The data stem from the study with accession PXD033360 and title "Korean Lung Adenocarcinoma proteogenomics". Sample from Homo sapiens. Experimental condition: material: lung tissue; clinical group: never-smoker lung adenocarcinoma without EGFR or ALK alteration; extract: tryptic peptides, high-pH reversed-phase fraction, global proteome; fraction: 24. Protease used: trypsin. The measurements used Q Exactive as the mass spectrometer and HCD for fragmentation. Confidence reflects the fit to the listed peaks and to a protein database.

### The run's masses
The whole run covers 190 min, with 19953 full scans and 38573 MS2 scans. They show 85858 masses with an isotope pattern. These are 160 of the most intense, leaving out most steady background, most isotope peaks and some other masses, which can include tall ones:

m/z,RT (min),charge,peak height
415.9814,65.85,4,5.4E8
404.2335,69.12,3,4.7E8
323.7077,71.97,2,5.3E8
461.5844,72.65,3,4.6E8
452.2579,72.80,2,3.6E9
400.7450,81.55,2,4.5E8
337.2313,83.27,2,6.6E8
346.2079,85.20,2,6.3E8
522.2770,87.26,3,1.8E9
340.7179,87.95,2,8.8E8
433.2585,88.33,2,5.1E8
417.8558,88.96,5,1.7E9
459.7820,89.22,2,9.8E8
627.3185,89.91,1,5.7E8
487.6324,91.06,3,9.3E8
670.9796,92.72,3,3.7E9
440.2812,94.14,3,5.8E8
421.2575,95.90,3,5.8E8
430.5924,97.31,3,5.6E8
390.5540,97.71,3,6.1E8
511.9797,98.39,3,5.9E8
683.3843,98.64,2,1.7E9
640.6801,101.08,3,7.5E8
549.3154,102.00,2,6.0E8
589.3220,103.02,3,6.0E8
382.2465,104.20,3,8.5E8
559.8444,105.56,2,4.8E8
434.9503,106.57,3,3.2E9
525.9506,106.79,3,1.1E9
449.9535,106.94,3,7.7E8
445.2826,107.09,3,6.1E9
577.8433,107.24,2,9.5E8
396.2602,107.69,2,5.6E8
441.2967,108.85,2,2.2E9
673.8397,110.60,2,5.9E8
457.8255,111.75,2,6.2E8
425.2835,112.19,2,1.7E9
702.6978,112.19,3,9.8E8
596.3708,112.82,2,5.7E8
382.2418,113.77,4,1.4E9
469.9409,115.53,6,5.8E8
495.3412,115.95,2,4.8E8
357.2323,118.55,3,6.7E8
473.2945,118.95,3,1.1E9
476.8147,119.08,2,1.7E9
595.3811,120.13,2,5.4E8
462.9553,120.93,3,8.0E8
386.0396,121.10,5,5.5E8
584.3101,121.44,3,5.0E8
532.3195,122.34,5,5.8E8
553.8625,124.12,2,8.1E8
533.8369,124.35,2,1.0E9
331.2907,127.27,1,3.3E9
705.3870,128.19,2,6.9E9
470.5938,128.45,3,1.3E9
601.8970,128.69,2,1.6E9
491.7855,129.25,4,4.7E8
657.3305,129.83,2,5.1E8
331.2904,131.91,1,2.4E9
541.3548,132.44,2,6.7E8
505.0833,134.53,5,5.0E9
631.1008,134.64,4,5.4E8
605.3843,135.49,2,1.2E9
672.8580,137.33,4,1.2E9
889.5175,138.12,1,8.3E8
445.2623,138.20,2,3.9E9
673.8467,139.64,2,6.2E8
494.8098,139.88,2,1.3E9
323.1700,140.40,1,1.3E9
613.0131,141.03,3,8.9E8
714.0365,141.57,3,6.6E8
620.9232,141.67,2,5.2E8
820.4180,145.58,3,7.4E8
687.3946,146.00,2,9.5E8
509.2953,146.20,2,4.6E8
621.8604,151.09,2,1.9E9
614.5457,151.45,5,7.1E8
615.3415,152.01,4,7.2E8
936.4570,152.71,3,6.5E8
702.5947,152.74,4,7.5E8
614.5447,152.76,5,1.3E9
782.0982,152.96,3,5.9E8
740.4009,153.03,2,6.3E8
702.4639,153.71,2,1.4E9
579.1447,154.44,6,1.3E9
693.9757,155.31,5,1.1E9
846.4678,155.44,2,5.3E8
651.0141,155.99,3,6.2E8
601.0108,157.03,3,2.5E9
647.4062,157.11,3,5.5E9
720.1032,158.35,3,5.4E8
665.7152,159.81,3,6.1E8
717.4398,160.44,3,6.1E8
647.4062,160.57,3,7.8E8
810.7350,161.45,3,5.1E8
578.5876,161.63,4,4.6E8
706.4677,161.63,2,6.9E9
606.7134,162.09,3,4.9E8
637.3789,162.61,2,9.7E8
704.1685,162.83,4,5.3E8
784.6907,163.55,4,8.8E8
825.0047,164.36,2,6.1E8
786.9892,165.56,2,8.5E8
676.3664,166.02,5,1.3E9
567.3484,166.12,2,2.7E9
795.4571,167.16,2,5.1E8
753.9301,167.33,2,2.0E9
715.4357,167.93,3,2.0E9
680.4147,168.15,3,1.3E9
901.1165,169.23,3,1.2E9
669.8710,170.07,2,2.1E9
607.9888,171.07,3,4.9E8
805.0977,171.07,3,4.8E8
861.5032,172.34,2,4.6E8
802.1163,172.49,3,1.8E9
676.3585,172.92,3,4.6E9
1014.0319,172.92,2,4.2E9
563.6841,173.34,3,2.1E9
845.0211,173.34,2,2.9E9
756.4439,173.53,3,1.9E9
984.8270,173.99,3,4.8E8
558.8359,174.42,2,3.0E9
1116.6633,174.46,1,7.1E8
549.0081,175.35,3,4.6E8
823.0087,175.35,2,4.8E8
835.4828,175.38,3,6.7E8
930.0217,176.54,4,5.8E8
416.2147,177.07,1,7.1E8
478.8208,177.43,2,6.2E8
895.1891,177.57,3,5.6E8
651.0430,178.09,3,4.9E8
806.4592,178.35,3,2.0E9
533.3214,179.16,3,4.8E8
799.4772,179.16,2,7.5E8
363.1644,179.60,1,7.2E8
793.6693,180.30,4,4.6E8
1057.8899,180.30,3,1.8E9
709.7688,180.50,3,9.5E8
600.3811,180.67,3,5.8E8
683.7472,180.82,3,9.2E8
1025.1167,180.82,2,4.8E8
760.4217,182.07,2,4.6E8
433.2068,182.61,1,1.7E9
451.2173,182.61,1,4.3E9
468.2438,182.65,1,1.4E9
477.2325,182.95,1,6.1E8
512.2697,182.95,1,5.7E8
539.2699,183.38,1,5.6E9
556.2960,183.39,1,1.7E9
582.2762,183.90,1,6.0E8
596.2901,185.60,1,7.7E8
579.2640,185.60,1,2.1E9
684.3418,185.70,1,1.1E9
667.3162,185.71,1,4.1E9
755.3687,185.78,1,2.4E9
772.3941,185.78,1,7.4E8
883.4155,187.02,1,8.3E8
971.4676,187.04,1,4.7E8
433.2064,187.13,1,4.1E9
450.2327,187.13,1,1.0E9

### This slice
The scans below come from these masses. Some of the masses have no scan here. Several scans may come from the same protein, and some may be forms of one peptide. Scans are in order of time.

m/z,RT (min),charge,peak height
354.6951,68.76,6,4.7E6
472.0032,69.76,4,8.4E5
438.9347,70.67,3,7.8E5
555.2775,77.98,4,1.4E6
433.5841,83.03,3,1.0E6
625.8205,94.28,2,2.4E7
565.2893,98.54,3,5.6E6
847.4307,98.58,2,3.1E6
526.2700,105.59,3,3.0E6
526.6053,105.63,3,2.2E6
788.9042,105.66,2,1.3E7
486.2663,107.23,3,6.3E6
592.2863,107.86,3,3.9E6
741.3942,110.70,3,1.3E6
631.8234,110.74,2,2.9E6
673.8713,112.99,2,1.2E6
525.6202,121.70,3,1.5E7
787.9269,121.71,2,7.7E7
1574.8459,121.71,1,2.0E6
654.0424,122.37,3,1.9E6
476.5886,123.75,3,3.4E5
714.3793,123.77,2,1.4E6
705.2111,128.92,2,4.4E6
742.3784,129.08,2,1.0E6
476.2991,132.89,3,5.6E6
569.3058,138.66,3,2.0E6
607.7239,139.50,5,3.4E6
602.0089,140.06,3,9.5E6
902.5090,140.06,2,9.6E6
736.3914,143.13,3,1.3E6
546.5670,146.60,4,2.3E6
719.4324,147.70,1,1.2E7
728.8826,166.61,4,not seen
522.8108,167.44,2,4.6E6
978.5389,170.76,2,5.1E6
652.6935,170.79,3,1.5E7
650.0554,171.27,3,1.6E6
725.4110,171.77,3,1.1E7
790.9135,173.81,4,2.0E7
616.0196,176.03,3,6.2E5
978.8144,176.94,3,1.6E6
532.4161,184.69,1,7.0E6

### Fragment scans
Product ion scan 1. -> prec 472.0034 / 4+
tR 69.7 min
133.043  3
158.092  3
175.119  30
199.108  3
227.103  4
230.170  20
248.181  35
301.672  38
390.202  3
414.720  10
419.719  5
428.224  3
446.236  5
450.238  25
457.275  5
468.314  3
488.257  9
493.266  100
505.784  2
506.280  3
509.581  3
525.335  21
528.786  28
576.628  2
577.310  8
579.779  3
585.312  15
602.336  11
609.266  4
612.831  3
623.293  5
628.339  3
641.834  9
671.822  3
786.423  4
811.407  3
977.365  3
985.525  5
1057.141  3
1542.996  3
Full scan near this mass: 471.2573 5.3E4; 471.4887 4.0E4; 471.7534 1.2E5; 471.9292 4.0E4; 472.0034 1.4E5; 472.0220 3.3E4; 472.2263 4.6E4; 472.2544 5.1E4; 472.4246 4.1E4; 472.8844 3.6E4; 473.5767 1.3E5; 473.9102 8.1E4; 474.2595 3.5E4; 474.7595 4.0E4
Interpretation: [TMT6plex]-RVGPSSGDAPEPSSRR at M+1 - 0.99
Protein: Leucine zipper protein 1 (LUZP1, Q86V48)
Fragment assignments:
158.092  y(1)-NH3+
175.119  y(1)+
199.108  internal-PE-CO
227.103  internal-PE
230.170  whole tag
301.672  y(5)++
414.720  y(7)++
428.224  internal-PSSR
450.238  y(8)++
468.314  b(2)-NH3+
488.257  y(4)-NH3+
493.266  b(8)++
525.335  b(3)-NH3+
528.786  b(9)++
577.310  b(10)++
579.779  y(11)++
585.312  y(5)-NH3+
602.336  y(5)+
623.293  y(12)++
641.834  b(11)++
671.822  y(13)++
811.407  y(7)-NH3+
985.525  b(8)+

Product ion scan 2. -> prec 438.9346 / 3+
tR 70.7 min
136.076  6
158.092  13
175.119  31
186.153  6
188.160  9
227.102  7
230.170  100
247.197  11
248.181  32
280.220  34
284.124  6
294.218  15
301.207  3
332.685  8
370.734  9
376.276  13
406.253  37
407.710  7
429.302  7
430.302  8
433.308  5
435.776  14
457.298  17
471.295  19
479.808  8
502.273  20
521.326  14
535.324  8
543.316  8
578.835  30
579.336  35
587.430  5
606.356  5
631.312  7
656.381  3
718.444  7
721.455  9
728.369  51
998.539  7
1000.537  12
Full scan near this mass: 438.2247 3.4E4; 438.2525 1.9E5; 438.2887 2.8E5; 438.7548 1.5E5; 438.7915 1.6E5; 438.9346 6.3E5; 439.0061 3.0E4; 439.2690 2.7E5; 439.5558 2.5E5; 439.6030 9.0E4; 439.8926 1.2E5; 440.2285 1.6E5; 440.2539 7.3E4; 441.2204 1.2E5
Interpretation: [TMT6plex]-K[TMT6plex]PEGAQAR - 0.99
Protein: Alpha-taxilin (TXLNA, P40222)
Fragment assignments:
158.092  y(1)-NH3+
175.119  y(1)+
230.170  whole tag
284.124  internal-PEG
294.218  b(1)++
435.776  b(4)++
471.295  b(5)++
502.273  y(5)+
535.324  b(6)++
587.430  b(1)+
631.312  y(6)+
728.369  y(7)+

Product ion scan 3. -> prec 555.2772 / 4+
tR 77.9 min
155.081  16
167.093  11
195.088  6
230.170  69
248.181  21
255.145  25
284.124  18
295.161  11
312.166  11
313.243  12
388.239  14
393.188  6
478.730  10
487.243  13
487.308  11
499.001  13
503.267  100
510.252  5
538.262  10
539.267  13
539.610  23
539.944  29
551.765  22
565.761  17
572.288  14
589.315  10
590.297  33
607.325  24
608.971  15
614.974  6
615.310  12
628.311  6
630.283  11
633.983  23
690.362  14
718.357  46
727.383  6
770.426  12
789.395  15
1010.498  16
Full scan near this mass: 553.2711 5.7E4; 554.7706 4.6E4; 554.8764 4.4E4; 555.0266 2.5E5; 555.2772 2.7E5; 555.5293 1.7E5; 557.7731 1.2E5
Interpretation: [TMT6plex]-GTDSQAM[Oxidation]EEEK[TMT6plex]PEGHV - 0.90
Protein: Peptidyl-prolyl cis-trans isomerase FKBP5 (FKBP5, Q13451)
Fragment assignments:
230.170  whole tag
255.145  y(2)+
284.124  internal-PEG
312.166  y(3)+
388.239  b(2)+
503.267  b(3)+
538.262  y(5)+
572.288  b(4)-H2O+
590.297  b(4)+
690.362  a(5)+
718.357  b(5)+
789.395  b(6)+

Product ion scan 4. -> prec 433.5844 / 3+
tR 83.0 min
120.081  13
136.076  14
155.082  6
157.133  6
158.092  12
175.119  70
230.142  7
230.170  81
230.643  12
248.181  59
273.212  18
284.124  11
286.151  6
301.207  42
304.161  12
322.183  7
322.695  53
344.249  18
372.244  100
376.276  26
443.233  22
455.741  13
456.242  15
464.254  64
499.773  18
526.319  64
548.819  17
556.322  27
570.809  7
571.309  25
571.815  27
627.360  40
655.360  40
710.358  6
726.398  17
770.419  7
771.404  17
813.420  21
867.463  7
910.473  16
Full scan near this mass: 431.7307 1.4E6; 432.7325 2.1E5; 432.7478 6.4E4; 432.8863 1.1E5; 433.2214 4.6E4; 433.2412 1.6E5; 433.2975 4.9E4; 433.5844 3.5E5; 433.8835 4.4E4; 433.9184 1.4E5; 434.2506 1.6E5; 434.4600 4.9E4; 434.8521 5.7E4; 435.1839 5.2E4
Interpretation: [TMT6plex]-AAPGEALRER - 0.99
Protein: Leucine zipper protein 1 (LUZP1, Q86V48)
Fragment assignments:
155.082  internal-PG
158.092  y(1)-NH3+
175.119  y(1)+
230.170  whole tag
273.212  a(1)+
284.124  internal-PGE
286.151  y(2)-H2O+
301.207  b(1)+
304.161  y(2)+
322.695  y(5)++
344.249  a(2)+
372.244  b(2)+
443.233  y(3)-NH3+
455.741  y(8)-NH3++
464.254  y(8)++
499.773  y(9)++
526.319  b(4)+
556.322  y(4)-NH3+
627.360  y(5)-NH3+
655.360  b(5)+
726.398  b(6)+
813.420  y(7)-NH3+
910.473  y(8)-NH3+

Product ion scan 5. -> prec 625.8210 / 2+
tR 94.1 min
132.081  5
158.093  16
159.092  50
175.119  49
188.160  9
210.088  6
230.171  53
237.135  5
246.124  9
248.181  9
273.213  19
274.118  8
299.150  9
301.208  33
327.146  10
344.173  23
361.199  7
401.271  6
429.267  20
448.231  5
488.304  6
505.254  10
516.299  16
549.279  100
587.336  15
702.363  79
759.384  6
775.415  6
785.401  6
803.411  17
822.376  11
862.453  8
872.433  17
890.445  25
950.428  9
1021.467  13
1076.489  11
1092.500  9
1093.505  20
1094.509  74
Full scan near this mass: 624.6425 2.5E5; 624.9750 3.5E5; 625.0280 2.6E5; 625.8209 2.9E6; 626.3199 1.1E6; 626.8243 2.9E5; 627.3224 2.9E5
Interpretation: [TMT6plex]-AQSADTSWR - 0.99
Protein: Nestin (NES, P48681)
Fragment assignments:
158.093  y(1)-NH3+
159.092  imm. W
175.119  y(1)+
230.171  whole tag
246.124  internal-SW-CO
273.213  a(1)+
274.118  internal-SW
301.208  b(1)+
344.173  y(2)-NH3+
361.199  y(2)+
401.271  a(2)+
429.267  b(2)+
448.231  y(3)+
488.304  a(3)+
516.299  b(3)+
549.279  y(4)+
587.336  b(4)+
702.363  b(5)+
775.415  a(6)+
785.401  b(6)-H2O+
803.411  b(6)+
822.376  y(7)+
862.453  a(7)+
872.433  b(7)-H2O+
890.445  b(7)+
950.428  y(8)+

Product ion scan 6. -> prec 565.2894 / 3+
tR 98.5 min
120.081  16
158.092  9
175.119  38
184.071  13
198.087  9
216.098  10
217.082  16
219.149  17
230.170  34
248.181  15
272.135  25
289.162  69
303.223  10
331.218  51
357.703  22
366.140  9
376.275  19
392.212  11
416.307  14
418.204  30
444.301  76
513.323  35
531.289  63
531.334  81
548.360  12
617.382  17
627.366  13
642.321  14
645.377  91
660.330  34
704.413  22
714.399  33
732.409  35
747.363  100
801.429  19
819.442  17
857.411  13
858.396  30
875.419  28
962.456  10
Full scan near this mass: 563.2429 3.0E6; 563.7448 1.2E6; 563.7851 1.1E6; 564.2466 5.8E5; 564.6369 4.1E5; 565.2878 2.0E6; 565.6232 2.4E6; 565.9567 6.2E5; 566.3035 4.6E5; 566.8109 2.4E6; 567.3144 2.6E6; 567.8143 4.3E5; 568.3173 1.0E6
Interpretation: [TMT6plex]-TLSNSSQSELENR - 0.99
Protein: Golgin subfamily A member 5 (GOLGA5, Q8TBA6)
Fragment assignments:
158.092  y(1)-NH3+
175.119  y(1)+
198.087  internal-SQ-H2O
216.098  internal-SQ
217.082  internal-SE
230.170  whole tag
272.135  y(2)-NH3+
289.162  y(2)+
303.223  a(1)+
331.218  b(1)+
416.307  a(2)+
418.204  y(3)+
444.301  b(2)+
513.323  b(3)-H2O+
531.289  y(4)+
531.334  b(3)+
617.382  a(4)+
627.366  b(4)-H2O+
642.321  y(5)-H2O+
645.377  b(4)+
660.330  y(5)+
704.413  a(5)+
714.399  b(5)-H2O+
732.409  b(5)+
747.363  y(6)+
801.429  b(6)-H2O+
819.442  b(6)+
857.411  y(7)-H2O+
858.396  y(7)-NH3+
875.419  y(7)+
962.456  y(8)+

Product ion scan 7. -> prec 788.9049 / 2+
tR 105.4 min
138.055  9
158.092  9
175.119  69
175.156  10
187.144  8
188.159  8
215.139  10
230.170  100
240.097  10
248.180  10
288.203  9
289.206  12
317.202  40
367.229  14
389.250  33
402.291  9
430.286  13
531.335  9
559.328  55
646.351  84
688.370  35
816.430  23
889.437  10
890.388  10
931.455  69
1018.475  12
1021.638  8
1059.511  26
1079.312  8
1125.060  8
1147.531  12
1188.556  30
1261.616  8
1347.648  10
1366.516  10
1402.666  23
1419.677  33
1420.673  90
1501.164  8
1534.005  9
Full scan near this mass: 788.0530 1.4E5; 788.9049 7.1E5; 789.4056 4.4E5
Interpretation: [TMT6plex]-SLEEQDQETLR - 0.99
Protein: Nestin (NES, P48681)
Fragment assignments:
158.092  y(1)-NH3+
175.119  y(1)+
187.144  internal-TL-CO
215.139  internal-TL
230.170  whole tag
288.203  y(2)+
289.206  a(1)+
317.202  b(1)+
389.250  y(3)+
402.291  a(2)+
430.286  b(2)+
531.335  a(3)+
559.328  b(3)+
646.351  y(5)+
688.370  b(4)+
816.430  b(5)+
889.437  y(7)+
931.455  b(6)+
1018.475  y(8)+
1059.511  b(7)+
1147.531  y(9)+
1188.556  b(8)+

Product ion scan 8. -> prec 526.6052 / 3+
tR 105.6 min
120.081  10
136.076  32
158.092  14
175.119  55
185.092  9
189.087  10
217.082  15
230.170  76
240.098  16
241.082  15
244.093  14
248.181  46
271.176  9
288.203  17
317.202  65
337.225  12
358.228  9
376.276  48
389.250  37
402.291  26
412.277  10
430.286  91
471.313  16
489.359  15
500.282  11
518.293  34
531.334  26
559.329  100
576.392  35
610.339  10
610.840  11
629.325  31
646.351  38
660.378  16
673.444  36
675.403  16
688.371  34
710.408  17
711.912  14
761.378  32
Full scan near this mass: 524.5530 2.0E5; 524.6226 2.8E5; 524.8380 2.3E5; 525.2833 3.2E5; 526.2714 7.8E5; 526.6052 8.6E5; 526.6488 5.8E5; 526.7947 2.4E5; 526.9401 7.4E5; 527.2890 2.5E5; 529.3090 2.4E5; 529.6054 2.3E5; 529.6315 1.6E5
Interpretation: [TMT6plex]-SLEEQDQETLR at M+1 - 0.99
Protein: Nestin (NES, P48681)
Fragment assignments:
158.092  y(1)-NH3+
175.119  y(1)+
230.170  whole tag
244.093  internal-QD
271.176  y(2)-NH3+
288.203  y(2)+
317.202  b(1)+
389.250  y(3)+
402.291  a(2)+
412.277  b(2)-H2O+
430.286  b(2)+
500.282  y(4)-H2O+
518.293  y(4)+
531.334  a(3)+
559.329  b(3)+
629.325  y(5)-NH3+
646.351  y(5)+
660.378  a(4)+
688.371  b(4)+
761.378  y(6)+

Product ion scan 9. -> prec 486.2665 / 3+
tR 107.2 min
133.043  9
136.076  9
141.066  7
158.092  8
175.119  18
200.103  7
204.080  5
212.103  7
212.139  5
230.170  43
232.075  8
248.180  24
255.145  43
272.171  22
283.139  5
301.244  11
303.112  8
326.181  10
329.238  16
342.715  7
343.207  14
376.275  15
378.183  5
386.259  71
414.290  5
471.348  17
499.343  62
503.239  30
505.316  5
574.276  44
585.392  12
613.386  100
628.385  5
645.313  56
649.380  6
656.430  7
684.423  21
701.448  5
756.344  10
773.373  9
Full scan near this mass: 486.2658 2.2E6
Interpretation: [TMT6plex]-VGLNAQAAC[Carbamidomethyl]APR - 0.99
Protein: Nestin (NES, P48681)
Fragment assignments:
133.043  imm. C(cam)
158.092  y(1)-NH3+
175.119  y(1)+
200.103  internal-AQ
204.080  internal-AC[Carbamidomethyl]-CO
230.170  whole tag
232.075  internal-AC[Carbamidomethyl]
255.145  y(2)-NH3+
272.171  y(2)+
301.244  a(1)+
303.112  internal-AAC[Carbamidomethyl]
326.181  y(3)-NH3+
329.238  b(1)+
343.207  y(3)+
386.259  b(2)+
471.348  a(3)+
499.343  b(3)+
503.239  y(4)+
574.276  y(5)+
585.392  a(4)+
613.386  b(4)+
645.313  y(6)+
656.430  a(5)+
684.423  b(5)+
756.344  y(7)-NH3+
773.373  y(7)+

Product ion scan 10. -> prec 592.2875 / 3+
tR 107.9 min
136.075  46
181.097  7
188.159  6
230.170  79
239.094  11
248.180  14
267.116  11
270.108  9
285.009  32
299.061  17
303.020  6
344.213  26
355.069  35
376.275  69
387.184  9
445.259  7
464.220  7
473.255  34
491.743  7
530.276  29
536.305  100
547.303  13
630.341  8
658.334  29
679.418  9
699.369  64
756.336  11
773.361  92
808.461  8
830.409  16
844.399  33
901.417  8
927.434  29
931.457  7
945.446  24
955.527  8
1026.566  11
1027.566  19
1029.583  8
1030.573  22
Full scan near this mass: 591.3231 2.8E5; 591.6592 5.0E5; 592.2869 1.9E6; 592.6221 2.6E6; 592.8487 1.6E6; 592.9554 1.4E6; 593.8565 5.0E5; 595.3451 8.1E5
Interpretation: [TMT6plex]-NEGQDATMYC[Carbamidomethyl]K[TMT6plex] - 0.99
Protein: Neuroplastin (NPTN, Q9Y639)
Fragment assignments:
136.075  imm. Y
230.170  whole tag
344.213  b(1)+
376.275  y(1)+
445.259  a(2)+
473.255  b(2)+
530.276  b(3)+
536.305  y(2)+
630.341  a(4)+
658.334  b(4)+
699.369  y(3)+
756.336  b(5)-NH3+
773.361  b(5)+
830.409  y(4)+
844.399  b(6)+
927.434  b(7)-H2O+
931.457  y(5)+
945.446  b(7)+

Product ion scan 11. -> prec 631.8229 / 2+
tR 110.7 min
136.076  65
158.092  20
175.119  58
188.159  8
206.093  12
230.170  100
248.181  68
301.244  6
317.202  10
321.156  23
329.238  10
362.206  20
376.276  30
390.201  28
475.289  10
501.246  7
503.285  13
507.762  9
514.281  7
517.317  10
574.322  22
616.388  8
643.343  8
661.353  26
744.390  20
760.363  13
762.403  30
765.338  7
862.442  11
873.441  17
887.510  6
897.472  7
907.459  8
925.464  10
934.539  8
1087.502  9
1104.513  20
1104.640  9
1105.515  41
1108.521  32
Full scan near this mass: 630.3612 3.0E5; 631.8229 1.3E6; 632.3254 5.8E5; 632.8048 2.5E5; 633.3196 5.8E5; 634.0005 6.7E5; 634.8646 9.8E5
Interpretation: [TMT6plex]-C[Carbamidomethyl]IASTYYR - 0.99
Protein: Ras-related protein Rab-34 (RAB34, Q9BZG1)
Fragment assignments:
136.076  imm. Y
158.092  y(1)-NH3+
175.119  y(1)+
230.170  whole tag
321.156  y(2)-NH3+
362.206  a(1)+
390.201  b(1)+
475.289  a(2)+
501.246  y(3)+
503.285  b(2)+
574.322  b(3)+
643.343  b(4)-H2O+
661.353  b(4)+
744.390  b(5)-H2O+
760.363  y(6)+
762.403  b(5)+
873.441  y(7)+
897.472  a(6)+
907.459  b(6)-H2O+
925.464  b(6)+

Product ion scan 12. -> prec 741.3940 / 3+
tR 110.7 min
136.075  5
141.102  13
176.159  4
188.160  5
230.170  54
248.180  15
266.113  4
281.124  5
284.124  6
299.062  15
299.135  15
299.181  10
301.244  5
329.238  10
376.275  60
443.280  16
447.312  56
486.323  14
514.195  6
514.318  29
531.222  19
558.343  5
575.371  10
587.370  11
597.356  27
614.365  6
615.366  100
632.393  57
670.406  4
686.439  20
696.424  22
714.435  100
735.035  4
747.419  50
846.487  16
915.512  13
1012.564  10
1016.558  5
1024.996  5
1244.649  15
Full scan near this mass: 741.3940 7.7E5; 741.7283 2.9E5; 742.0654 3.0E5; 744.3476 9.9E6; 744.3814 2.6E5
Interpretation: [TMT6plex]-VNATVPSNMM[Oxidation]SVNGQAK[TMT6plex] - 0.50; [TMT6plex]-VNATVPSNM[Oxidation]MSVNGQAK[TMT6plex] - 0.45
Protein: Golgi resident protein GCP60 (ACBD3, Q9H3P7)
Fragment assignments (top candidate):
230.170  whole tag
281.124  internal-PSN-H2O
299.135  internal-PSN
301.244  a(1)+
329.238  b(1)+
376.275  y(1)+
443.280  b(2)+
447.312  y(2)+
486.323  a(3)+
514.318  b(3)+
558.343  y(3)-NH3+
575.371  y(3)+
587.370  a(4)+
597.356  b(4)-H2O+
615.366  b(4)+
632.393  y(4)+
686.439  a(5)+
696.424  b(5)-H2O+
714.435  b(5)+
915.512  y(7)-NH3+
1012.564  b(8)+

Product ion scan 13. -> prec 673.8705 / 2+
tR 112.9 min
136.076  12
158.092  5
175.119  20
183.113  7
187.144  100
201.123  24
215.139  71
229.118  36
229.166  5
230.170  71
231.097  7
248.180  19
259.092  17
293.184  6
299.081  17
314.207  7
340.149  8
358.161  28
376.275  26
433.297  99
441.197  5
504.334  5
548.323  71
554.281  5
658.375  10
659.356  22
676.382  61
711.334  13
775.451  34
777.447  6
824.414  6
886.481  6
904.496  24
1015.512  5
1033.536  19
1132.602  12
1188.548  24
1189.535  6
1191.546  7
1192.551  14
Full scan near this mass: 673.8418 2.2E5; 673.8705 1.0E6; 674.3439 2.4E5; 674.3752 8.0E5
Interpretation: TIVEEVQDGK[TMT6plex] - 0.99
Protein: Keratin, type I cytoskeletal 17 (KRT17, Q04695) (or a close relative), a common contaminant
Fragment assignments:
187.144  a(2)+
201.123  internal-VE-CO
215.139  b(2)+
229.118  internal-VE
230.170  whole tag
231.097  internal-EE-CO
259.092  internal-EE
314.207  b(3)+
340.149  internal-VEE-H2O
358.161  internal-VEE
376.275  y(1)+
433.297  y(2)+
548.323  y(3)+
554.281  b(5)-H2O+
658.375  y(4)-H2O+
659.356  y(4)-NH3+
676.382  y(4)+
775.451  y(5)+
886.481  y(6)-H2O+
904.496  y(6)+
1033.536  y(7)+
1132.602  y(8)+

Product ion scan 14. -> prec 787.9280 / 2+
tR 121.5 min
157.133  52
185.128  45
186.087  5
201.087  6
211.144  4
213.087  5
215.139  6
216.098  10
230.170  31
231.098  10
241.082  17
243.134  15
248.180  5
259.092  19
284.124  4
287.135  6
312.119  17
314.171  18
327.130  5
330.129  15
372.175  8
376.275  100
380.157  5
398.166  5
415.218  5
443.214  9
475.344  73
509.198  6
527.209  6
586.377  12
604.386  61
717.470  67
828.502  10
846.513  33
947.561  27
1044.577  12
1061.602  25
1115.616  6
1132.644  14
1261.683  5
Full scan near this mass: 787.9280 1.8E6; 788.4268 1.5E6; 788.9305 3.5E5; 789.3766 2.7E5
Interpretation: ALEEANTELEVK[TMT6plex] - 0.99
Protein: Keratin, type I cytoskeletal 17 (KRT17, Q04695) (or a close relative), a common contaminant
Fragment assignments:
157.133  a(2)+
185.128  b(2)+
186.087  internal-AN
201.087  internal-EA
213.087  internal-TE-H2O
215.139  internal-LE-CO
216.098  internal-NT
230.170  whole tag
231.098  internal-TE
241.082  internal-EE-H2O
243.134  internal-LE
259.092  internal-EE
287.135  internal-ANT
312.119  internal-EEA-H2O
314.171  b(3)+
330.129  internal-EEA
372.175  internal-LEE
376.275  y(1)+
415.218  a(4)+
443.214  b(4)+
475.344  y(2)+
586.377  y(3)-H2O+
604.386  y(3)+
717.470  y(4)+
828.502  y(5)-H2O+
846.513  y(5)+
947.561  y(6)+
1044.577  y(7)-NH3+
1061.602  y(7)+
1115.616  y(8)-NH3+
1132.644  y(8)+
1261.683  y(9)+

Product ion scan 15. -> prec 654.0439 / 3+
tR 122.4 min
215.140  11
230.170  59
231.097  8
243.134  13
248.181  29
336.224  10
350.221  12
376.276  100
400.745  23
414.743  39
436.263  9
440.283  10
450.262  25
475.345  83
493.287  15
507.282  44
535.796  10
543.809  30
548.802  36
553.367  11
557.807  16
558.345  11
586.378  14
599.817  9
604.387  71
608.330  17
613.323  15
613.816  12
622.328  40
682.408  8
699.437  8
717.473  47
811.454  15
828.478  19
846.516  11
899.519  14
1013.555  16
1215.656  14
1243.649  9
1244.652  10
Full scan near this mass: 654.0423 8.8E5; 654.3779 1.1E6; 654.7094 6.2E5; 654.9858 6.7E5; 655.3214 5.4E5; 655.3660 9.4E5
Compared with scan 14, this peptide measures about 385.27 Da heavier. The peaks in common include scan 14's y(1)+, y(2)+, y(3)+, y(4)+ and y(5)+. Shifted by that mass: scan 14's b(3)+ to 699.437 (b(4)+ here), b(4)+ to 828.478 (b(5)+ here).
Interpretation: [TMT6plex]-RALEEANTELEVK[TMT6plex] - 0.99
Protein: Keratin, type I cytoskeletal 17 (KRT17, Q04695) (or a close relative), a common contaminant
Fragment assignments:
215.140  internal-LE-CO
230.170  whole tag
231.097  internal-TE
243.134  internal-LE
350.221  b(4)++
376.276  y(1)+
414.743  b(5)++
440.283  b(2)-NH3+
450.262  b(6)++
475.345  y(2)+
507.282  b(7)++
548.802  b(8)-H2O++
553.367  b(3)-NH3+
557.807  b(8)++
586.378  y(3)-H2O+
604.387  y(3)+
613.323  b(9)-H2O++
613.816  b(9)-NH3++
622.328  b(9)++
682.408  b(4)-NH3+
699.437  b(4)+
717.473  y(4)+
811.454  b(5)-NH3+
828.478  b(5)+
846.516  y(5)+
899.519  b(6)+
1013.555  b(7)+
1215.656  a(9)+
1243.649  b(9)+
1244.652  y(9)-NH3+

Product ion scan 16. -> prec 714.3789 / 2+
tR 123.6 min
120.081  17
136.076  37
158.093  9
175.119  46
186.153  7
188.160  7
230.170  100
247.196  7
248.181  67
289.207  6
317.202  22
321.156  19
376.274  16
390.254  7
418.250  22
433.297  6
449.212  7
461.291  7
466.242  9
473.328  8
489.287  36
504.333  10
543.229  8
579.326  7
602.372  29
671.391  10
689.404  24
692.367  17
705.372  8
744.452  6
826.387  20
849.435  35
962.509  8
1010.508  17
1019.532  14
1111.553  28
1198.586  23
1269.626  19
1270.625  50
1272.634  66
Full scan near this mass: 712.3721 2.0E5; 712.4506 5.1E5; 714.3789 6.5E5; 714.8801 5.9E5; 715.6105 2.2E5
Interpretation: [TMT6plex]-STAISC[Carbamidomethyl]IGAYR - 0.99
Protein: Thrombospondin type-1 domain-containing protein 4 (THSD4, Q6ZMP0)
Fragment assignments:
136.076  imm. Y
158.093  y(1)-NH3+
175.119  y(1)+
230.170  whole tag
289.207  a(1)+
317.202  b(1)+
321.156  y(2)-NH3+
390.254  a(2)+
418.250  b(2)+
449.212  y(4)-NH3+
461.291  a(3)+
466.242  y(4)+
489.287  b(3)+
579.326  y(5)+
602.372  b(4)+
671.391  b(5)-H2O+
689.404  b(5)+
705.372  parent-H2O++
826.387  y(7)+
849.435  b(6)+
962.509  b(7)+
1010.508  y(9)+
1019.532  b(8)+
1111.553  y(10)+

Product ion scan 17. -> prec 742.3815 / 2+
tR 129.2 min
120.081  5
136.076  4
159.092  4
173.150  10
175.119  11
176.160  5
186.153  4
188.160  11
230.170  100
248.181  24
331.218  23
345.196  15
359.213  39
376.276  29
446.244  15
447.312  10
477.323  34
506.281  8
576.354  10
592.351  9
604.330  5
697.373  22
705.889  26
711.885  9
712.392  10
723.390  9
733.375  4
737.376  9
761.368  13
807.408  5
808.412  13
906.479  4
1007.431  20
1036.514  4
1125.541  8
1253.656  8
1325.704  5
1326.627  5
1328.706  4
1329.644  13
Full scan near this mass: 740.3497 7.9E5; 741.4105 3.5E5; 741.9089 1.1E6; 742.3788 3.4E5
Interpretation: [TMT6plex]-ESWEMDTK[TMT6plex] - 0.99
Protein: Peptidyl-prolyl cis-trans isomerase FKBP5 (FKBP5, Q13451)
Fragment assignments:
159.092  imm. W
230.170  whole tag
331.218  a(1)+
359.213  b(1)+
376.276  y(1)+
446.244  b(2)+
477.323  y(2)+
592.351  y(3)+
604.330  a(3)+
723.390  y(4)+
733.375  parent-H2O++
761.368  b(4)+
1007.431  b(6)+
1125.541  y(7)+

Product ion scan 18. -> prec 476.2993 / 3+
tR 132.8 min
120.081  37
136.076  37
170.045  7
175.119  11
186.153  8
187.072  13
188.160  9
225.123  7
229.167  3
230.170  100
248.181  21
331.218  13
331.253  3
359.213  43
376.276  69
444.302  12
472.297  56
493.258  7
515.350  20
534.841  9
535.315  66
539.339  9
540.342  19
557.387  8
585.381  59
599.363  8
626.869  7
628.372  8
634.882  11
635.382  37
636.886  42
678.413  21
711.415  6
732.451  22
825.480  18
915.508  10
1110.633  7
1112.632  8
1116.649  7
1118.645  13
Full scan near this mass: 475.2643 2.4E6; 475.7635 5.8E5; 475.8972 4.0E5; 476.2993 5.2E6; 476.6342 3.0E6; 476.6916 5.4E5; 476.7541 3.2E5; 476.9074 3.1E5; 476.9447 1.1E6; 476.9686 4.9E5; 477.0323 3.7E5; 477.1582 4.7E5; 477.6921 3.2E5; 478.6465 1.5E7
Interpretation: [TMT6plex]-EILFYRK[TMT6plex] - 0.99
Protein: SWI/SNF-related matrix-associated actin-dependent regulator of chromatin subfamily A member 5 (SMARCA5, O60264)
Fragment assignments:
120.081  imm. F
136.076  imm. Y
230.170  whole tag
331.218  a(1)+
359.213  b(1)+
376.276  y(1)+
444.302  a(2)+
472.297  b(2)+
515.350  y(2)-NH3+
534.841  y(6)++
557.387  a(3)+
585.381  b(3)+
678.413  y(3)-NH3+
732.451  b(4)+
825.480  y(4)-NH3+

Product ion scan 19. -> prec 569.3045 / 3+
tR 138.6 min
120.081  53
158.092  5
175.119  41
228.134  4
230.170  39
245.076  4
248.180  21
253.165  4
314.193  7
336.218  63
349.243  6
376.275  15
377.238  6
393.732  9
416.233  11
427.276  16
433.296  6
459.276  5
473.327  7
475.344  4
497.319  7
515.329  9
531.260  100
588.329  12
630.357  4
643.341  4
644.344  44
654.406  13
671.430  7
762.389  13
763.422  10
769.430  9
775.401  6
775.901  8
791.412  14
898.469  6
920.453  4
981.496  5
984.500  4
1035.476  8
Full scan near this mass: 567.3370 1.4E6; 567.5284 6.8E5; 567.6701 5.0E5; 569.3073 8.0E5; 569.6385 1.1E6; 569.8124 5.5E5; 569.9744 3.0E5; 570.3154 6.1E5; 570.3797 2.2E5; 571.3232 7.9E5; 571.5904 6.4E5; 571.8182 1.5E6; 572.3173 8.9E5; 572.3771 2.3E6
Interpretation: [TMT6plex]-GEDLFEDGGIIRR - 0.99
Protein: Peptidyl-prolyl cis-trans isomerase FKBP5 (FKBP5, Q13451)
Fragment assignments:
120.081  imm. F
158.092  y(1)-NH3+
175.119  y(1)+
228.134  internal-GGI
230.170  whole tag
245.076  internal-ED
314.193  y(2)-NH3+
336.218  y(6)++
393.732  y(7)++
416.233  b(2)+
427.276  y(3)-NH3+
531.260  b(3)+
588.329  y(10)++
644.344  b(4)+
654.406  y(6)-NH3+
671.430  y(6)+
763.422  a(5)+
769.430  y(7)-NH3+
791.412  b(5)+
898.469  y(8)-NH3+
920.453  b(6)+
1035.476  b(7)+

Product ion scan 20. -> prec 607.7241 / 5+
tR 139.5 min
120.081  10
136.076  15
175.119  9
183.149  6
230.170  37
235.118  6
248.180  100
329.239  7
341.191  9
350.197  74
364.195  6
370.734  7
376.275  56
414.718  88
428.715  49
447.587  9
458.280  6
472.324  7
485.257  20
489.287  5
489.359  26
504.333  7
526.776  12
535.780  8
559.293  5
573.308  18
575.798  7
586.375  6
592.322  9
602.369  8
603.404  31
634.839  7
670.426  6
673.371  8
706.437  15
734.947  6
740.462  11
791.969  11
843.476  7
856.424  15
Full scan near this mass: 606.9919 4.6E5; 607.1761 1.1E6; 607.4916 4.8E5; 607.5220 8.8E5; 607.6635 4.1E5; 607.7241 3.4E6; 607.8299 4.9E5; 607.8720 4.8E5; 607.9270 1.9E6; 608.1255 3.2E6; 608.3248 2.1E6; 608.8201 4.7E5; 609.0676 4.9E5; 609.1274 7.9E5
Interpretation: no reliable match

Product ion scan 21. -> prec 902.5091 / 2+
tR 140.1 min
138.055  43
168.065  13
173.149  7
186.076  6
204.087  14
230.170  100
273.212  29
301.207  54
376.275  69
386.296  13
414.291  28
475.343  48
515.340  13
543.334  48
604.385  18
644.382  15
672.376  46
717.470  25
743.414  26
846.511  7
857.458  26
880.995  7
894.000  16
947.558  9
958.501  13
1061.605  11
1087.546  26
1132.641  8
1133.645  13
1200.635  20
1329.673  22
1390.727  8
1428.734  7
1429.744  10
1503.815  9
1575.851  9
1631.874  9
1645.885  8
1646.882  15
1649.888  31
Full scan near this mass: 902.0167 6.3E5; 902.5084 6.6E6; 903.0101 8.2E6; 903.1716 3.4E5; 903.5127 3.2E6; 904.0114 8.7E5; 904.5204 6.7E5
Against scan 14, the neutral mass is about 229.16 Da heavier. The peaks in common include scan 14's y(1)+, y(2)+, y(3)+, y(4)+, y(5)+, y(6)+, y(7)+ and y(8)+. Moved by the same mass: that scan's b(2)+ to 414.291, b(3)+ to 543.334, b(4)+ to 672.376.
Interpretation: [TMT6plex]-ALEEANTELEVK[TMT6plex] - 0.99
Protein: Keratin, type I cytoskeletal 17 (KRT17, Q04695) (or a close relative), a common contaminant
Fragment assignments:
230.170  whole tag
273.212  a(1)+
301.207  b(1)+
376.275  y(1)+
386.296  a(2)+
414.291  b(2)+
475.343  y(2)+
515.340  a(3)+
543.334  b(3)+
604.385  y(3)+
644.382  a(4)+
672.376  b(4)+
717.470  y(4)+
743.414  b(5)+
846.511  y(5)+
857.458  b(6)+
894.000  parent-NH3++
947.558  y(6)+
958.501  b(7)+
1061.605  y(7)+
1087.546  b(8)+
1132.641  y(8)+
1200.635  b(9)+
1329.673  b(10)+
1390.727  y(10)+
1428.734  b(11)+
1429.744  b(11)+ iso1
1503.815  y(11)+

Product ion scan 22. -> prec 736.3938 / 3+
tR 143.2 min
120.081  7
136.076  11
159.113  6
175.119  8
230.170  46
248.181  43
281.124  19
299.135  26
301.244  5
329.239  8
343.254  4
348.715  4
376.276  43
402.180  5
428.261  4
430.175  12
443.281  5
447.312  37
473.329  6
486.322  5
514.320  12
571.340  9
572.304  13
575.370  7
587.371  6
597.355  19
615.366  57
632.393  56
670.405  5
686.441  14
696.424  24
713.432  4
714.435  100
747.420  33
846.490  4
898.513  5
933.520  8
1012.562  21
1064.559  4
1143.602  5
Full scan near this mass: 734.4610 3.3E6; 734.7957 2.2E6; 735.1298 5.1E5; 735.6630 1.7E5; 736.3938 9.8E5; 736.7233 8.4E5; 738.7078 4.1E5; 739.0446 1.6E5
Interpretation: [TMT6plex]-VNATVPSNMMSVN[Deamidated]GQAK[TMT6plex] - 0.99
Protein: Golgi resident protein GCP60 (ACBD3, Q9H3P7)
Fragment assignments:
230.170  whole tag
281.124  internal-PSN-H2O
299.135  internal-PSN
301.244  a(1)+
329.239  b(1)+
376.276  y(1)+
430.175  internal-PSNM
443.281  b(2)+
447.312  y(2)+
486.322  a(3)+
514.320  b(3)+
575.370  y(3)+
587.371  a(4)+
597.355  b(4)-H2O+
615.366  b(4)+
632.393  y(4)+
686.441  a(5)+
696.424  b(5)-H2O+
714.435  b(5)+
747.420  y(5)+
846.490  y(6)+
898.513  b(7)+
933.520  y(7)+
1012.562  b(8)+
1064.559  y(8)+
1143.602  b(9)+

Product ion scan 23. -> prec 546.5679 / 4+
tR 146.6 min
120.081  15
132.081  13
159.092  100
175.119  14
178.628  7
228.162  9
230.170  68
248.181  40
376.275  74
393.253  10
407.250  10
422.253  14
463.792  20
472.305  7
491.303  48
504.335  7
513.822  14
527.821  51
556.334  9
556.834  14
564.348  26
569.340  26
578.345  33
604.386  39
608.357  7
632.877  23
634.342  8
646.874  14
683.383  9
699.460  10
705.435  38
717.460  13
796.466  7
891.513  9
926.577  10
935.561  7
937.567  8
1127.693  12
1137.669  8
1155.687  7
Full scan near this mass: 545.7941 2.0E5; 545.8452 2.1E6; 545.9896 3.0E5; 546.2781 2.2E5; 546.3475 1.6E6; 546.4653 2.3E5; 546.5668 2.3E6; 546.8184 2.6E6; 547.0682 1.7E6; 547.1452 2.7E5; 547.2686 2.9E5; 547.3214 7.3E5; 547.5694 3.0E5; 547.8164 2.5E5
Interpretation: [TMT6plex]-RQWLLQTHWTLDK[TMT6plex] - 0.99
Protein: Fermitin family homolog 3 (FERMT3, Q86UX7)
Fragment assignments:
159.092  imm. W
230.170  whole tag
376.275  y(1)+
407.250  b(4)++
463.792  b(5)++
491.303  y(2)+
527.821  b(6)++
569.340  b(7)-H2O++
578.345  b(7)++
604.386  y(3)+
646.874  b(8)++
683.383  b(3)-NH3+
705.435  y(4)+
796.466  b(4)-NH3+
891.513  y(5)+
926.577  b(5)+
1127.693  a(7)+
1137.669  b(7)-H2O+
1155.687  b(7)+

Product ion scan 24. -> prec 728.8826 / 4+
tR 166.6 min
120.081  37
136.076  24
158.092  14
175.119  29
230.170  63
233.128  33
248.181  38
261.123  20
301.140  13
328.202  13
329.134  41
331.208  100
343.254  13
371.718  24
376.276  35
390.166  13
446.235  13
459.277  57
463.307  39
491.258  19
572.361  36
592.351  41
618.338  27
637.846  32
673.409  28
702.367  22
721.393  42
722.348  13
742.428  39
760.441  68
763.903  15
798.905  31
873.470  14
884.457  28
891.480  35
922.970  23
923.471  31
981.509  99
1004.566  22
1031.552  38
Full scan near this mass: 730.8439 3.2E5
Interpretation: [TMT6plex]-TQLTSMLMM[Oxidation]NLESRPVIFEDVGR - 0.45; [TMT6plex]-TQLTSMLM[Oxidation]MNLESRPVIFEDVGR - 0.40
Protein: Mitochondrial-processing peptidase subunit alpha (PMPCA, Q10713)
Fragment assignments (top candidate):
120.081  imm. F
158.092  y(1)-NH3+
175.119  y(1)+
230.170  whole tag
331.208  y(3)+
446.235  y(4)+
459.277  b(2)+
572.361  b(3)+
637.846  y(11)++
673.409  b(4)+
702.367  y(12)++
722.348  y(6)+
742.428  b(5)-H2O+
760.441  b(5)+
873.470  b(6)-H2O+
891.480  b(6)+
1004.566  b(7)+
1031.552  y(9)+

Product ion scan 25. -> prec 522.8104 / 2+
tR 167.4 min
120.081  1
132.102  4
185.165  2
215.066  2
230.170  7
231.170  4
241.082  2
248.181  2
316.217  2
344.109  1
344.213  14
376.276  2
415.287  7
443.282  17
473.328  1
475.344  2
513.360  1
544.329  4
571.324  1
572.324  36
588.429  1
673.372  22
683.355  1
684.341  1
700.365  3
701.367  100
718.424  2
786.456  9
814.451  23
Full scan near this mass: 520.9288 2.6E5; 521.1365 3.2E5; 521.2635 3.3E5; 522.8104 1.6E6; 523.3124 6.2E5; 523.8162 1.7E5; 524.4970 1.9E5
Interpretation: [TMT6plex]-NVEELVI - 0.95
Protein: Coatomer subunit beta (COPB1, P53618) (or a close relative)
Fragment assignments:
132.102  y(1)+
230.170  whole tag
231.170  y(2)+
316.217  a(1)+
344.213  b(1)+
415.287  a(2)+
443.282  b(2)+
544.329  a(3)+
572.324  b(3)+
673.372  a(4)+
683.355  b(4)-H2O+
684.341  b(4)-NH3+
701.367  b(4)+
786.456  a(5)+
814.451  b(5)+

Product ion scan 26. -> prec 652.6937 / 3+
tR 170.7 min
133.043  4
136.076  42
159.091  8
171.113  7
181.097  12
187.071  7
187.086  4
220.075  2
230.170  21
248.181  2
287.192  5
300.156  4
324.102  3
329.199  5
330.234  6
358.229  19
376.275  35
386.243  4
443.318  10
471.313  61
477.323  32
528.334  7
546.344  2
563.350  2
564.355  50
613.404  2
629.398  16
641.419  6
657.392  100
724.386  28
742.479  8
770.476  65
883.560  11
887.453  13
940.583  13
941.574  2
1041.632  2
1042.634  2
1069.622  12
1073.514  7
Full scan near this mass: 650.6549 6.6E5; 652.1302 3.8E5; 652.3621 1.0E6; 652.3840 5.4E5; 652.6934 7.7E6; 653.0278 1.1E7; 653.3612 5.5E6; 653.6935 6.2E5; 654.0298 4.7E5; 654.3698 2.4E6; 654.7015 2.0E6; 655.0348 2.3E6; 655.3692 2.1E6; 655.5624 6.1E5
Interpretation: [TMT6plex]-GALWILGEYC[Carbamidomethyl]STK[TMT6plex] - 0.99
Protein: Coatomer subunit beta (COPB1, P53618)
Fragment assignments:
133.043  imm. C(cam)
136.076  imm. Y
159.091  imm. W
171.113  internal-LG
187.071  internal-GE
230.170  whole tag
287.192  b(1)+
300.156  internal-LGE
324.102  internal-YC[Carbamidomethyl]
330.234  a(2)+
358.229  b(2)+
376.275  y(1)+
443.318  a(3)+
471.313  b(3)+
477.323  y(2)+
546.344  y(3)-H2O+
564.355  y(3)+
629.398  a(4)+
657.392  b(4)+
724.386  y(4)+
742.479  a(5)+
770.476  b(5)+
883.560  b(6)+
887.453  y(5)+
940.583  b(7)+
1041.632  a(8)+
1042.634  a(8)+ iso1
1069.622  b(8)+
1073.514  y(7)+

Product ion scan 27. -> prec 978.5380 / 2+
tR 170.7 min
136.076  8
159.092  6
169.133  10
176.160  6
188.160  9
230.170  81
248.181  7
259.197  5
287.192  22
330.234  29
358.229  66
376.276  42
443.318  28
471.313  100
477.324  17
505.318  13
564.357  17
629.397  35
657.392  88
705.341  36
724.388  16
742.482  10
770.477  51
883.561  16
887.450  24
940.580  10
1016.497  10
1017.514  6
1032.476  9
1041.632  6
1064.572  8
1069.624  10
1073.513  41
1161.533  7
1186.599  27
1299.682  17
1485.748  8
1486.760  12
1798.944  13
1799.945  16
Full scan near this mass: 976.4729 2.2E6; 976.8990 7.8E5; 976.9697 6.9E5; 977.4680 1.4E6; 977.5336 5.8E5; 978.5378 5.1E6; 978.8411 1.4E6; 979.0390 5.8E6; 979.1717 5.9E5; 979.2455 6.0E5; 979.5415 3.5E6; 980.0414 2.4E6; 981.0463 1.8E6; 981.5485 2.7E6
The same neutral mass as scan 26, at another charge and at about the same time. The peaks in common include that scan's b(7)+, b(8)+, y(1)+, y(2)+, y(3)+, y(4)+, y(5)+ and y(7)+.
Interpretation: [TMT6plex]-GALWILGEYC[Carbamidomethyl]STK[TMT6plex] - 0.99
Protein: Coatomer subunit beta (COPB1, P53618)
Fragment assignments:
136.076  imm. Y
159.092  imm. W
230.170  whole tag
259.197  a(1)+
287.192  b(1)+
330.234  a(2)+
358.229  b(2)+
376.276  y(1)+
443.318  a(3)+
471.313  b(3)+
477.324  y(2)+
564.357  y(3)+
629.397  a(4)+
657.392  b(4)+
724.388  y(4)+
742.482  a(5)+
770.477  b(5)+
883.561  b(6)+
887.450  y(5)+
940.580  b(7)+
1016.497  y(6)+
1041.632  a(8)+
1069.624  b(8)+
1073.513  y(7)+
1186.599  y(8)+
1299.682  y(9)+
1485.748  y(10)+
1486.760  y(10)+ iso1

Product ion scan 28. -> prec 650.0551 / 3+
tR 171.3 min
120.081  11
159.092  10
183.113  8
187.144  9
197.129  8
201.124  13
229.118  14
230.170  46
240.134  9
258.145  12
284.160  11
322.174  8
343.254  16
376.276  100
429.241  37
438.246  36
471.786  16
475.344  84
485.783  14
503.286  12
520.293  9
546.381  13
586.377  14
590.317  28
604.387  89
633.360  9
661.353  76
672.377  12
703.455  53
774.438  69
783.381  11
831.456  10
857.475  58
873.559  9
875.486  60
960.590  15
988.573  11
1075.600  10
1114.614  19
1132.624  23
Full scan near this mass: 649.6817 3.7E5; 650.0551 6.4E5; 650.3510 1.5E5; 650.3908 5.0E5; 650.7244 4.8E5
Interpretation: [TMT6plex]-LC[Carbamidomethyl]SALTLSGLVEVK[TMT6plex] - 0.99
Protein: Anamorsin (CIAPIN1, Q6FI81)
Fragment assignments:
183.113  internal-LS-H2O
201.124  internal-LS
229.118  internal-VE
230.170  whole tag
240.134  internal-LSG-H2O
258.145  internal-LSG
343.254  b(1)+
376.276  y(1)+
475.344  y(2)+
503.286  b(2)+
586.377  y(3)-H2O+
590.317  b(3)+
604.387  y(3)+
633.360  a(4)+
661.353  b(4)+
703.455  y(4)+
774.438  b(5)+
857.475  b(6)-H2O+
873.559  y(6)+
875.486  b(6)+
960.590  y(7)+
988.573  b(7)+
1075.600  b(8)+
1114.614  b(9)-H2O+
1132.624  b(9)+

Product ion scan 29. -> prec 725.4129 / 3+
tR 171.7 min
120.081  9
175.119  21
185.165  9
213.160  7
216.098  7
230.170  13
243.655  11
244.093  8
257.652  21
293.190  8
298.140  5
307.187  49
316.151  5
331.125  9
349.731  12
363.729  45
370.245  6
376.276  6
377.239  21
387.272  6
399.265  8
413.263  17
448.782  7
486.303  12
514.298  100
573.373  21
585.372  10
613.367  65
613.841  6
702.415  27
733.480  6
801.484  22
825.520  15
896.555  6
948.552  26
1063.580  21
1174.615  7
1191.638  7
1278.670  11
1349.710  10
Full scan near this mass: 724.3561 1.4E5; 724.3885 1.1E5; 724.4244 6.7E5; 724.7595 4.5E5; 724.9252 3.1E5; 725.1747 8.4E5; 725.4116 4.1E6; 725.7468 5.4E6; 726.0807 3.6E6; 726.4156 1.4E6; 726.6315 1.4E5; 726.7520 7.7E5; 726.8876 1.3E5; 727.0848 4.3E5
Interpretation: [TMT6plex]-FHVLVASQDFVESVLVR - 0.99
Protein: Target of Myb1 membrane trafficking protein (TOM1, O60784)
Fragment assignments:
120.081  imm. F
175.119  y(1)+
185.165  internal-VL-CO
213.160  internal-VL
216.098  internal-SQ
230.170  whole tag
244.093  internal-QD
257.652  b(2)++
298.140  internal-VES-H2O
307.187  b(3)++
316.151  internal-VES
331.125  internal-SQD
363.729  b(4)++
370.245  y(3)-NH3+
377.239  b(1)+
387.272  y(3)+
413.263  b(5)++
448.782  b(6)++
486.303  a(2)+
514.298  b(2)+
573.373  y(5)+
585.372  a(3)+
613.367  b(3)+
613.841  b(9)++
702.415  y(6)+
801.484  y(7)+
825.520  b(5)+
896.555  b(6)+
948.552  y(8)+
1063.580  y(9)+
1174.615  y(10)-NH3+
1191.638  y(10)+
1278.670  y(11)+
1349.710  y(12)+

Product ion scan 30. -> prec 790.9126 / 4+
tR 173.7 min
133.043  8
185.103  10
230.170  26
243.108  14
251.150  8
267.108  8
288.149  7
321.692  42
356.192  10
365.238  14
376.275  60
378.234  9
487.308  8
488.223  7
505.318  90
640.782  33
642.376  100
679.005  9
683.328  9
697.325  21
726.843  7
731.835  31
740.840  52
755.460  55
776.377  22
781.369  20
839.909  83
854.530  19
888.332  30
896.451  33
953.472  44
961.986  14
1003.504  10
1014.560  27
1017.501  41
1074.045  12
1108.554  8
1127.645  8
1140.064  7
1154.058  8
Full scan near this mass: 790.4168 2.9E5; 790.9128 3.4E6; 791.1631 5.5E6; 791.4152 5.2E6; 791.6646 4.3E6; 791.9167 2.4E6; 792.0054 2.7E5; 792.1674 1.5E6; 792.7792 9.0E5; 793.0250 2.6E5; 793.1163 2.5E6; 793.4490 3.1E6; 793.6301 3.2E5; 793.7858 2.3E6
Interpretation: unidentified

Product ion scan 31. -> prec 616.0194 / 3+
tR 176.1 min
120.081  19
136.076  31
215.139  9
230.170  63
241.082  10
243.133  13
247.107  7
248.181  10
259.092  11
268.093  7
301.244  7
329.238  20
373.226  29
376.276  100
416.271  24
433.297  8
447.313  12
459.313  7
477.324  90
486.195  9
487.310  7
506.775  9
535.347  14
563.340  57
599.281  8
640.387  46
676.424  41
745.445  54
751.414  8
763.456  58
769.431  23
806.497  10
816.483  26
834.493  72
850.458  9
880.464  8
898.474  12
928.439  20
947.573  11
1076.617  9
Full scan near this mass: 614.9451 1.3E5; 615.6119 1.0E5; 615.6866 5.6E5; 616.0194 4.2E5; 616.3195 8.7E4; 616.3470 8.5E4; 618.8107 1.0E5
Interpretation: no peptide assigned

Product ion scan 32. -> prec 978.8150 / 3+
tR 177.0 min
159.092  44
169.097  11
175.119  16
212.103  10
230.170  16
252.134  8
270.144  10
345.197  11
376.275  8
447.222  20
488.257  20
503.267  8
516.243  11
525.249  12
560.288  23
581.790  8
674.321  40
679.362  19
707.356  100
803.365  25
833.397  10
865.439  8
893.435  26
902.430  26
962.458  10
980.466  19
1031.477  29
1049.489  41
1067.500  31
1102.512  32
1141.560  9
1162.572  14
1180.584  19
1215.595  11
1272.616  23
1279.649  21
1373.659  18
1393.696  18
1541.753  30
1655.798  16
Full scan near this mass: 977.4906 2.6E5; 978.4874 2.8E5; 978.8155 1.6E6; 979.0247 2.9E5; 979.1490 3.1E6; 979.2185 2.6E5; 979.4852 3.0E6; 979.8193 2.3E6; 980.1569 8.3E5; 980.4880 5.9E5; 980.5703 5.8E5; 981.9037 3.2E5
Interpretation: [TMT6plex]-DASGFWSSLVNPATGLAEVEGENAQR - 0.99
Protein: Ras GTPase-activating-like protein IQGAP3 (IQGAP3, Q86VI3)
Fragment assignments:
159.092  imm. W
169.097  internal-PA
175.119  y(1)+
212.103  internal-NP
230.170  whole tag
252.134  internal-PAT-H2O
270.144  internal-PAT
345.197  b(1)+
488.257  y(4)+
503.267  b(3)+
516.243  y(9)++
560.288  b(4)+
674.321  y(6)+
679.362  a(5)+
707.356  b(5)+
803.365  y(7)+
865.439  a(6)+
893.435  b(6)+
902.430  y(8)+
962.458  b(7)-H2O+
980.466  b(7)+
1031.477  y(9)+
1049.489  b(8)-H2O+
1067.500  b(8)+
1102.512  y(10)+
1162.572  b(9)-H2O+
1180.584  b(9)+
1215.595  y(11)+
1272.616  y(12)+
1279.649  b(10)+
1373.659  y(13)+
1393.696  b(11)+
1541.753  y(15)+
1655.798  y(16)+

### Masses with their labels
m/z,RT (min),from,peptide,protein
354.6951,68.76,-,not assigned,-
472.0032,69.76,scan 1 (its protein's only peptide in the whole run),[TMT6plex]-RVGPSSGDAPEPSSRR at M+1,LUZP1 (rests on one peptide)
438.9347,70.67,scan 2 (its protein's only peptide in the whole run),[TMT6plex]-K[TMT6plex]PEGAQAR,TXLNA (rests on one peptide)
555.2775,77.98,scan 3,[TMT6plex]-GTDSQAM[Oxidation]EEEK[TMT6plex]PEGHV,FKBP5
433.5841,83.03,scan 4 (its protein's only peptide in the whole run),[TMT6plex]-AAPGEALRER,LUZP1 (rests on one peptide)
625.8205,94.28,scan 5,[TMT6plex]-AQSADTSWR,NES
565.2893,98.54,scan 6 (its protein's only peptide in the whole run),[TMT6plex]-TLSNSSQSELENR,GOLGA5 (rests on one peptide)
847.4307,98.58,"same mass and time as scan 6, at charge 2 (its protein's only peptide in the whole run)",[TMT6plex]-TLSNSSQSELENR,GOLGA5 (rests on one peptide)
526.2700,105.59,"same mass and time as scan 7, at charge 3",[TMT6plex]-SLEEQDQETLR,NES
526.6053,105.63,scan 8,[TMT6plex]-SLEEQDQETLR at M+1,NES
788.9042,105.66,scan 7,[TMT6plex]-SLEEQDQETLR,NES
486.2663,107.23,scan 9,[TMT6plex]-VGLNAQAAC[Carbamidomethyl]APR,NES
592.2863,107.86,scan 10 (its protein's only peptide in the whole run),[TMT6plex]-NEGQDATMYC[Carbamidomethyl]K[TMT6plex],NPTN (rests on one peptide)
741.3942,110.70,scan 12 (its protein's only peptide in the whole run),[TMT6plex]-VNATVPSNMM[Oxidation]SVNGQAK[TMT6plex] (site uncertain),ACBD3 (rests on one peptide)
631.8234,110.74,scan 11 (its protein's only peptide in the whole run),[TMT6plex]-C[Carbamidomethyl]IASTYYR,RAB34 (rests on one peptide)
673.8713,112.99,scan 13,TIVEEVQDGK[TMT6plex],"KRT17 (or a close relative), a contaminant"
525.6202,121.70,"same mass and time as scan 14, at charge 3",ALEEANTELEVK[TMT6plex],"KRT17 (or a close relative), a contaminant"
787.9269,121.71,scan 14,ALEEANTELEVK[TMT6plex],"KRT17 (or a close relative), a contaminant"
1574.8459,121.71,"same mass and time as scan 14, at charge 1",ALEEANTELEVK[TMT6plex],"KRT17 (or a close relative), a contaminant"
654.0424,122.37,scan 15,[TMT6plex]-RALEEANTELEVK[TMT6plex],"KRT17 (or a close relative), a contaminant"
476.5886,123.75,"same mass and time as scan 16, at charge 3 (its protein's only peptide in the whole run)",[TMT6plex]-STAISC[Carbamidomethyl]IGAYR,THSD4 (rests on one peptide)
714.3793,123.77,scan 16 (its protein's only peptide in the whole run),[TMT6plex]-STAISC[Carbamidomethyl]IGAYR,THSD4 (rests on one peptide)
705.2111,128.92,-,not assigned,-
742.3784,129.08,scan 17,[TMT6plex]-ESWEMDTK[TMT6plex],FKBP5
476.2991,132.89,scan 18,[TMT6plex]-EILFYRK[TMT6plex],SMARCA5
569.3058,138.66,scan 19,[TMT6plex]-GEDLFEDGGIIRR,FKBP5
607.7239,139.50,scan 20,not assigned,-
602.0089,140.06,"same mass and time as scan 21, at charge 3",[TMT6plex]-ALEEANTELEVK[TMT6plex],"KRT17 (or a close relative), a contaminant"
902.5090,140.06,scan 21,[TMT6plex]-ALEEANTELEVK[TMT6plex],"KRT17 (or a close relative), a contaminant"
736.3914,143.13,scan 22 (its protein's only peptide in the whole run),[TMT6plex]-VNATVPSNMMSVN[Deamidated]GQAK[TMT6plex],ACBD3 (rests on one peptide)
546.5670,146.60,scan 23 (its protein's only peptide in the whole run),[TMT6plex]-RQWLLQTHWTLDK[TMT6plex],FERMT3 (rests on one peptide)
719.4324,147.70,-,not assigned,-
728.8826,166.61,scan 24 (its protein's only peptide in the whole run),[TMT6plex]-TQLTSMLMM[Oxidation]NLESRPVIFEDVGR (site uncertain),PMPCA (rests on one peptide)
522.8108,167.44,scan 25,[TMT6plex]-NVEELVI,COPB1 (or a close relative)
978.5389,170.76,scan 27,[TMT6plex]-GALWILGEYC[Carbamidomethyl]STK[TMT6plex],COPB1
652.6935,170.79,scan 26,[TMT6plex]-GALWILGEYC[Carbamidomethyl]STK[TMT6plex],COPB1
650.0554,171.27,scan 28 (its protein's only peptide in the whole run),[TMT6plex]-LC[Carbamidomethyl]SALTLSGLVEVK[TMT6plex],CIAPIN1 (rests on one peptide)
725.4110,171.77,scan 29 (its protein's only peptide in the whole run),[TMT6plex]-FHVLVASQDFVESVLVR,TOM1 (rests on one peptide)
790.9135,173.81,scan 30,not assigned,-
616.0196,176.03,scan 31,not assigned,-
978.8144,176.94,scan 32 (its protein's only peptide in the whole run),[TMT6plex]-DASGFWSSLVNPATGLAEVEGENAQR,IQGAP3 (rests on one peptide)
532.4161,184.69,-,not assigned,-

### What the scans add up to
- Scans 1 and 4: 2 peptides of Leucine zipper protein 1 (LUZP1, Q86V48). These scans cover residues 808-817 and 977-992 of its 1076 residues.
- Scans 3, 17 and 19: 3 peptides of Peptidyl-prolyl cis-trans isomerase FKBP5 (FKBP5, Q13451). These scans cover residues 139-151, 255-262 and 442-457 of its 457 residues.
- Scans 5, 7, 8 and 9: 3 peptides of Nestin (NES, P48681). These scans cover residues 45-53, 149-160 and 746-756 of its 1621 residues.
- Scans 13, 14, 15 and 21: 3 peptides of Keratin, type I cytoskeletal 17 (KRT17, Q04695), a common contaminant. These scans cover residues 103-115 and 410-419 of its 432 residues.
- Scans 25, 26 and 27: 2 peptides of Coatomer subunit beta (COPB1, P53618). These scans cover residues 352-358 and 457-469 of its 953 residues. 1 of the peptides could also come from a close relative.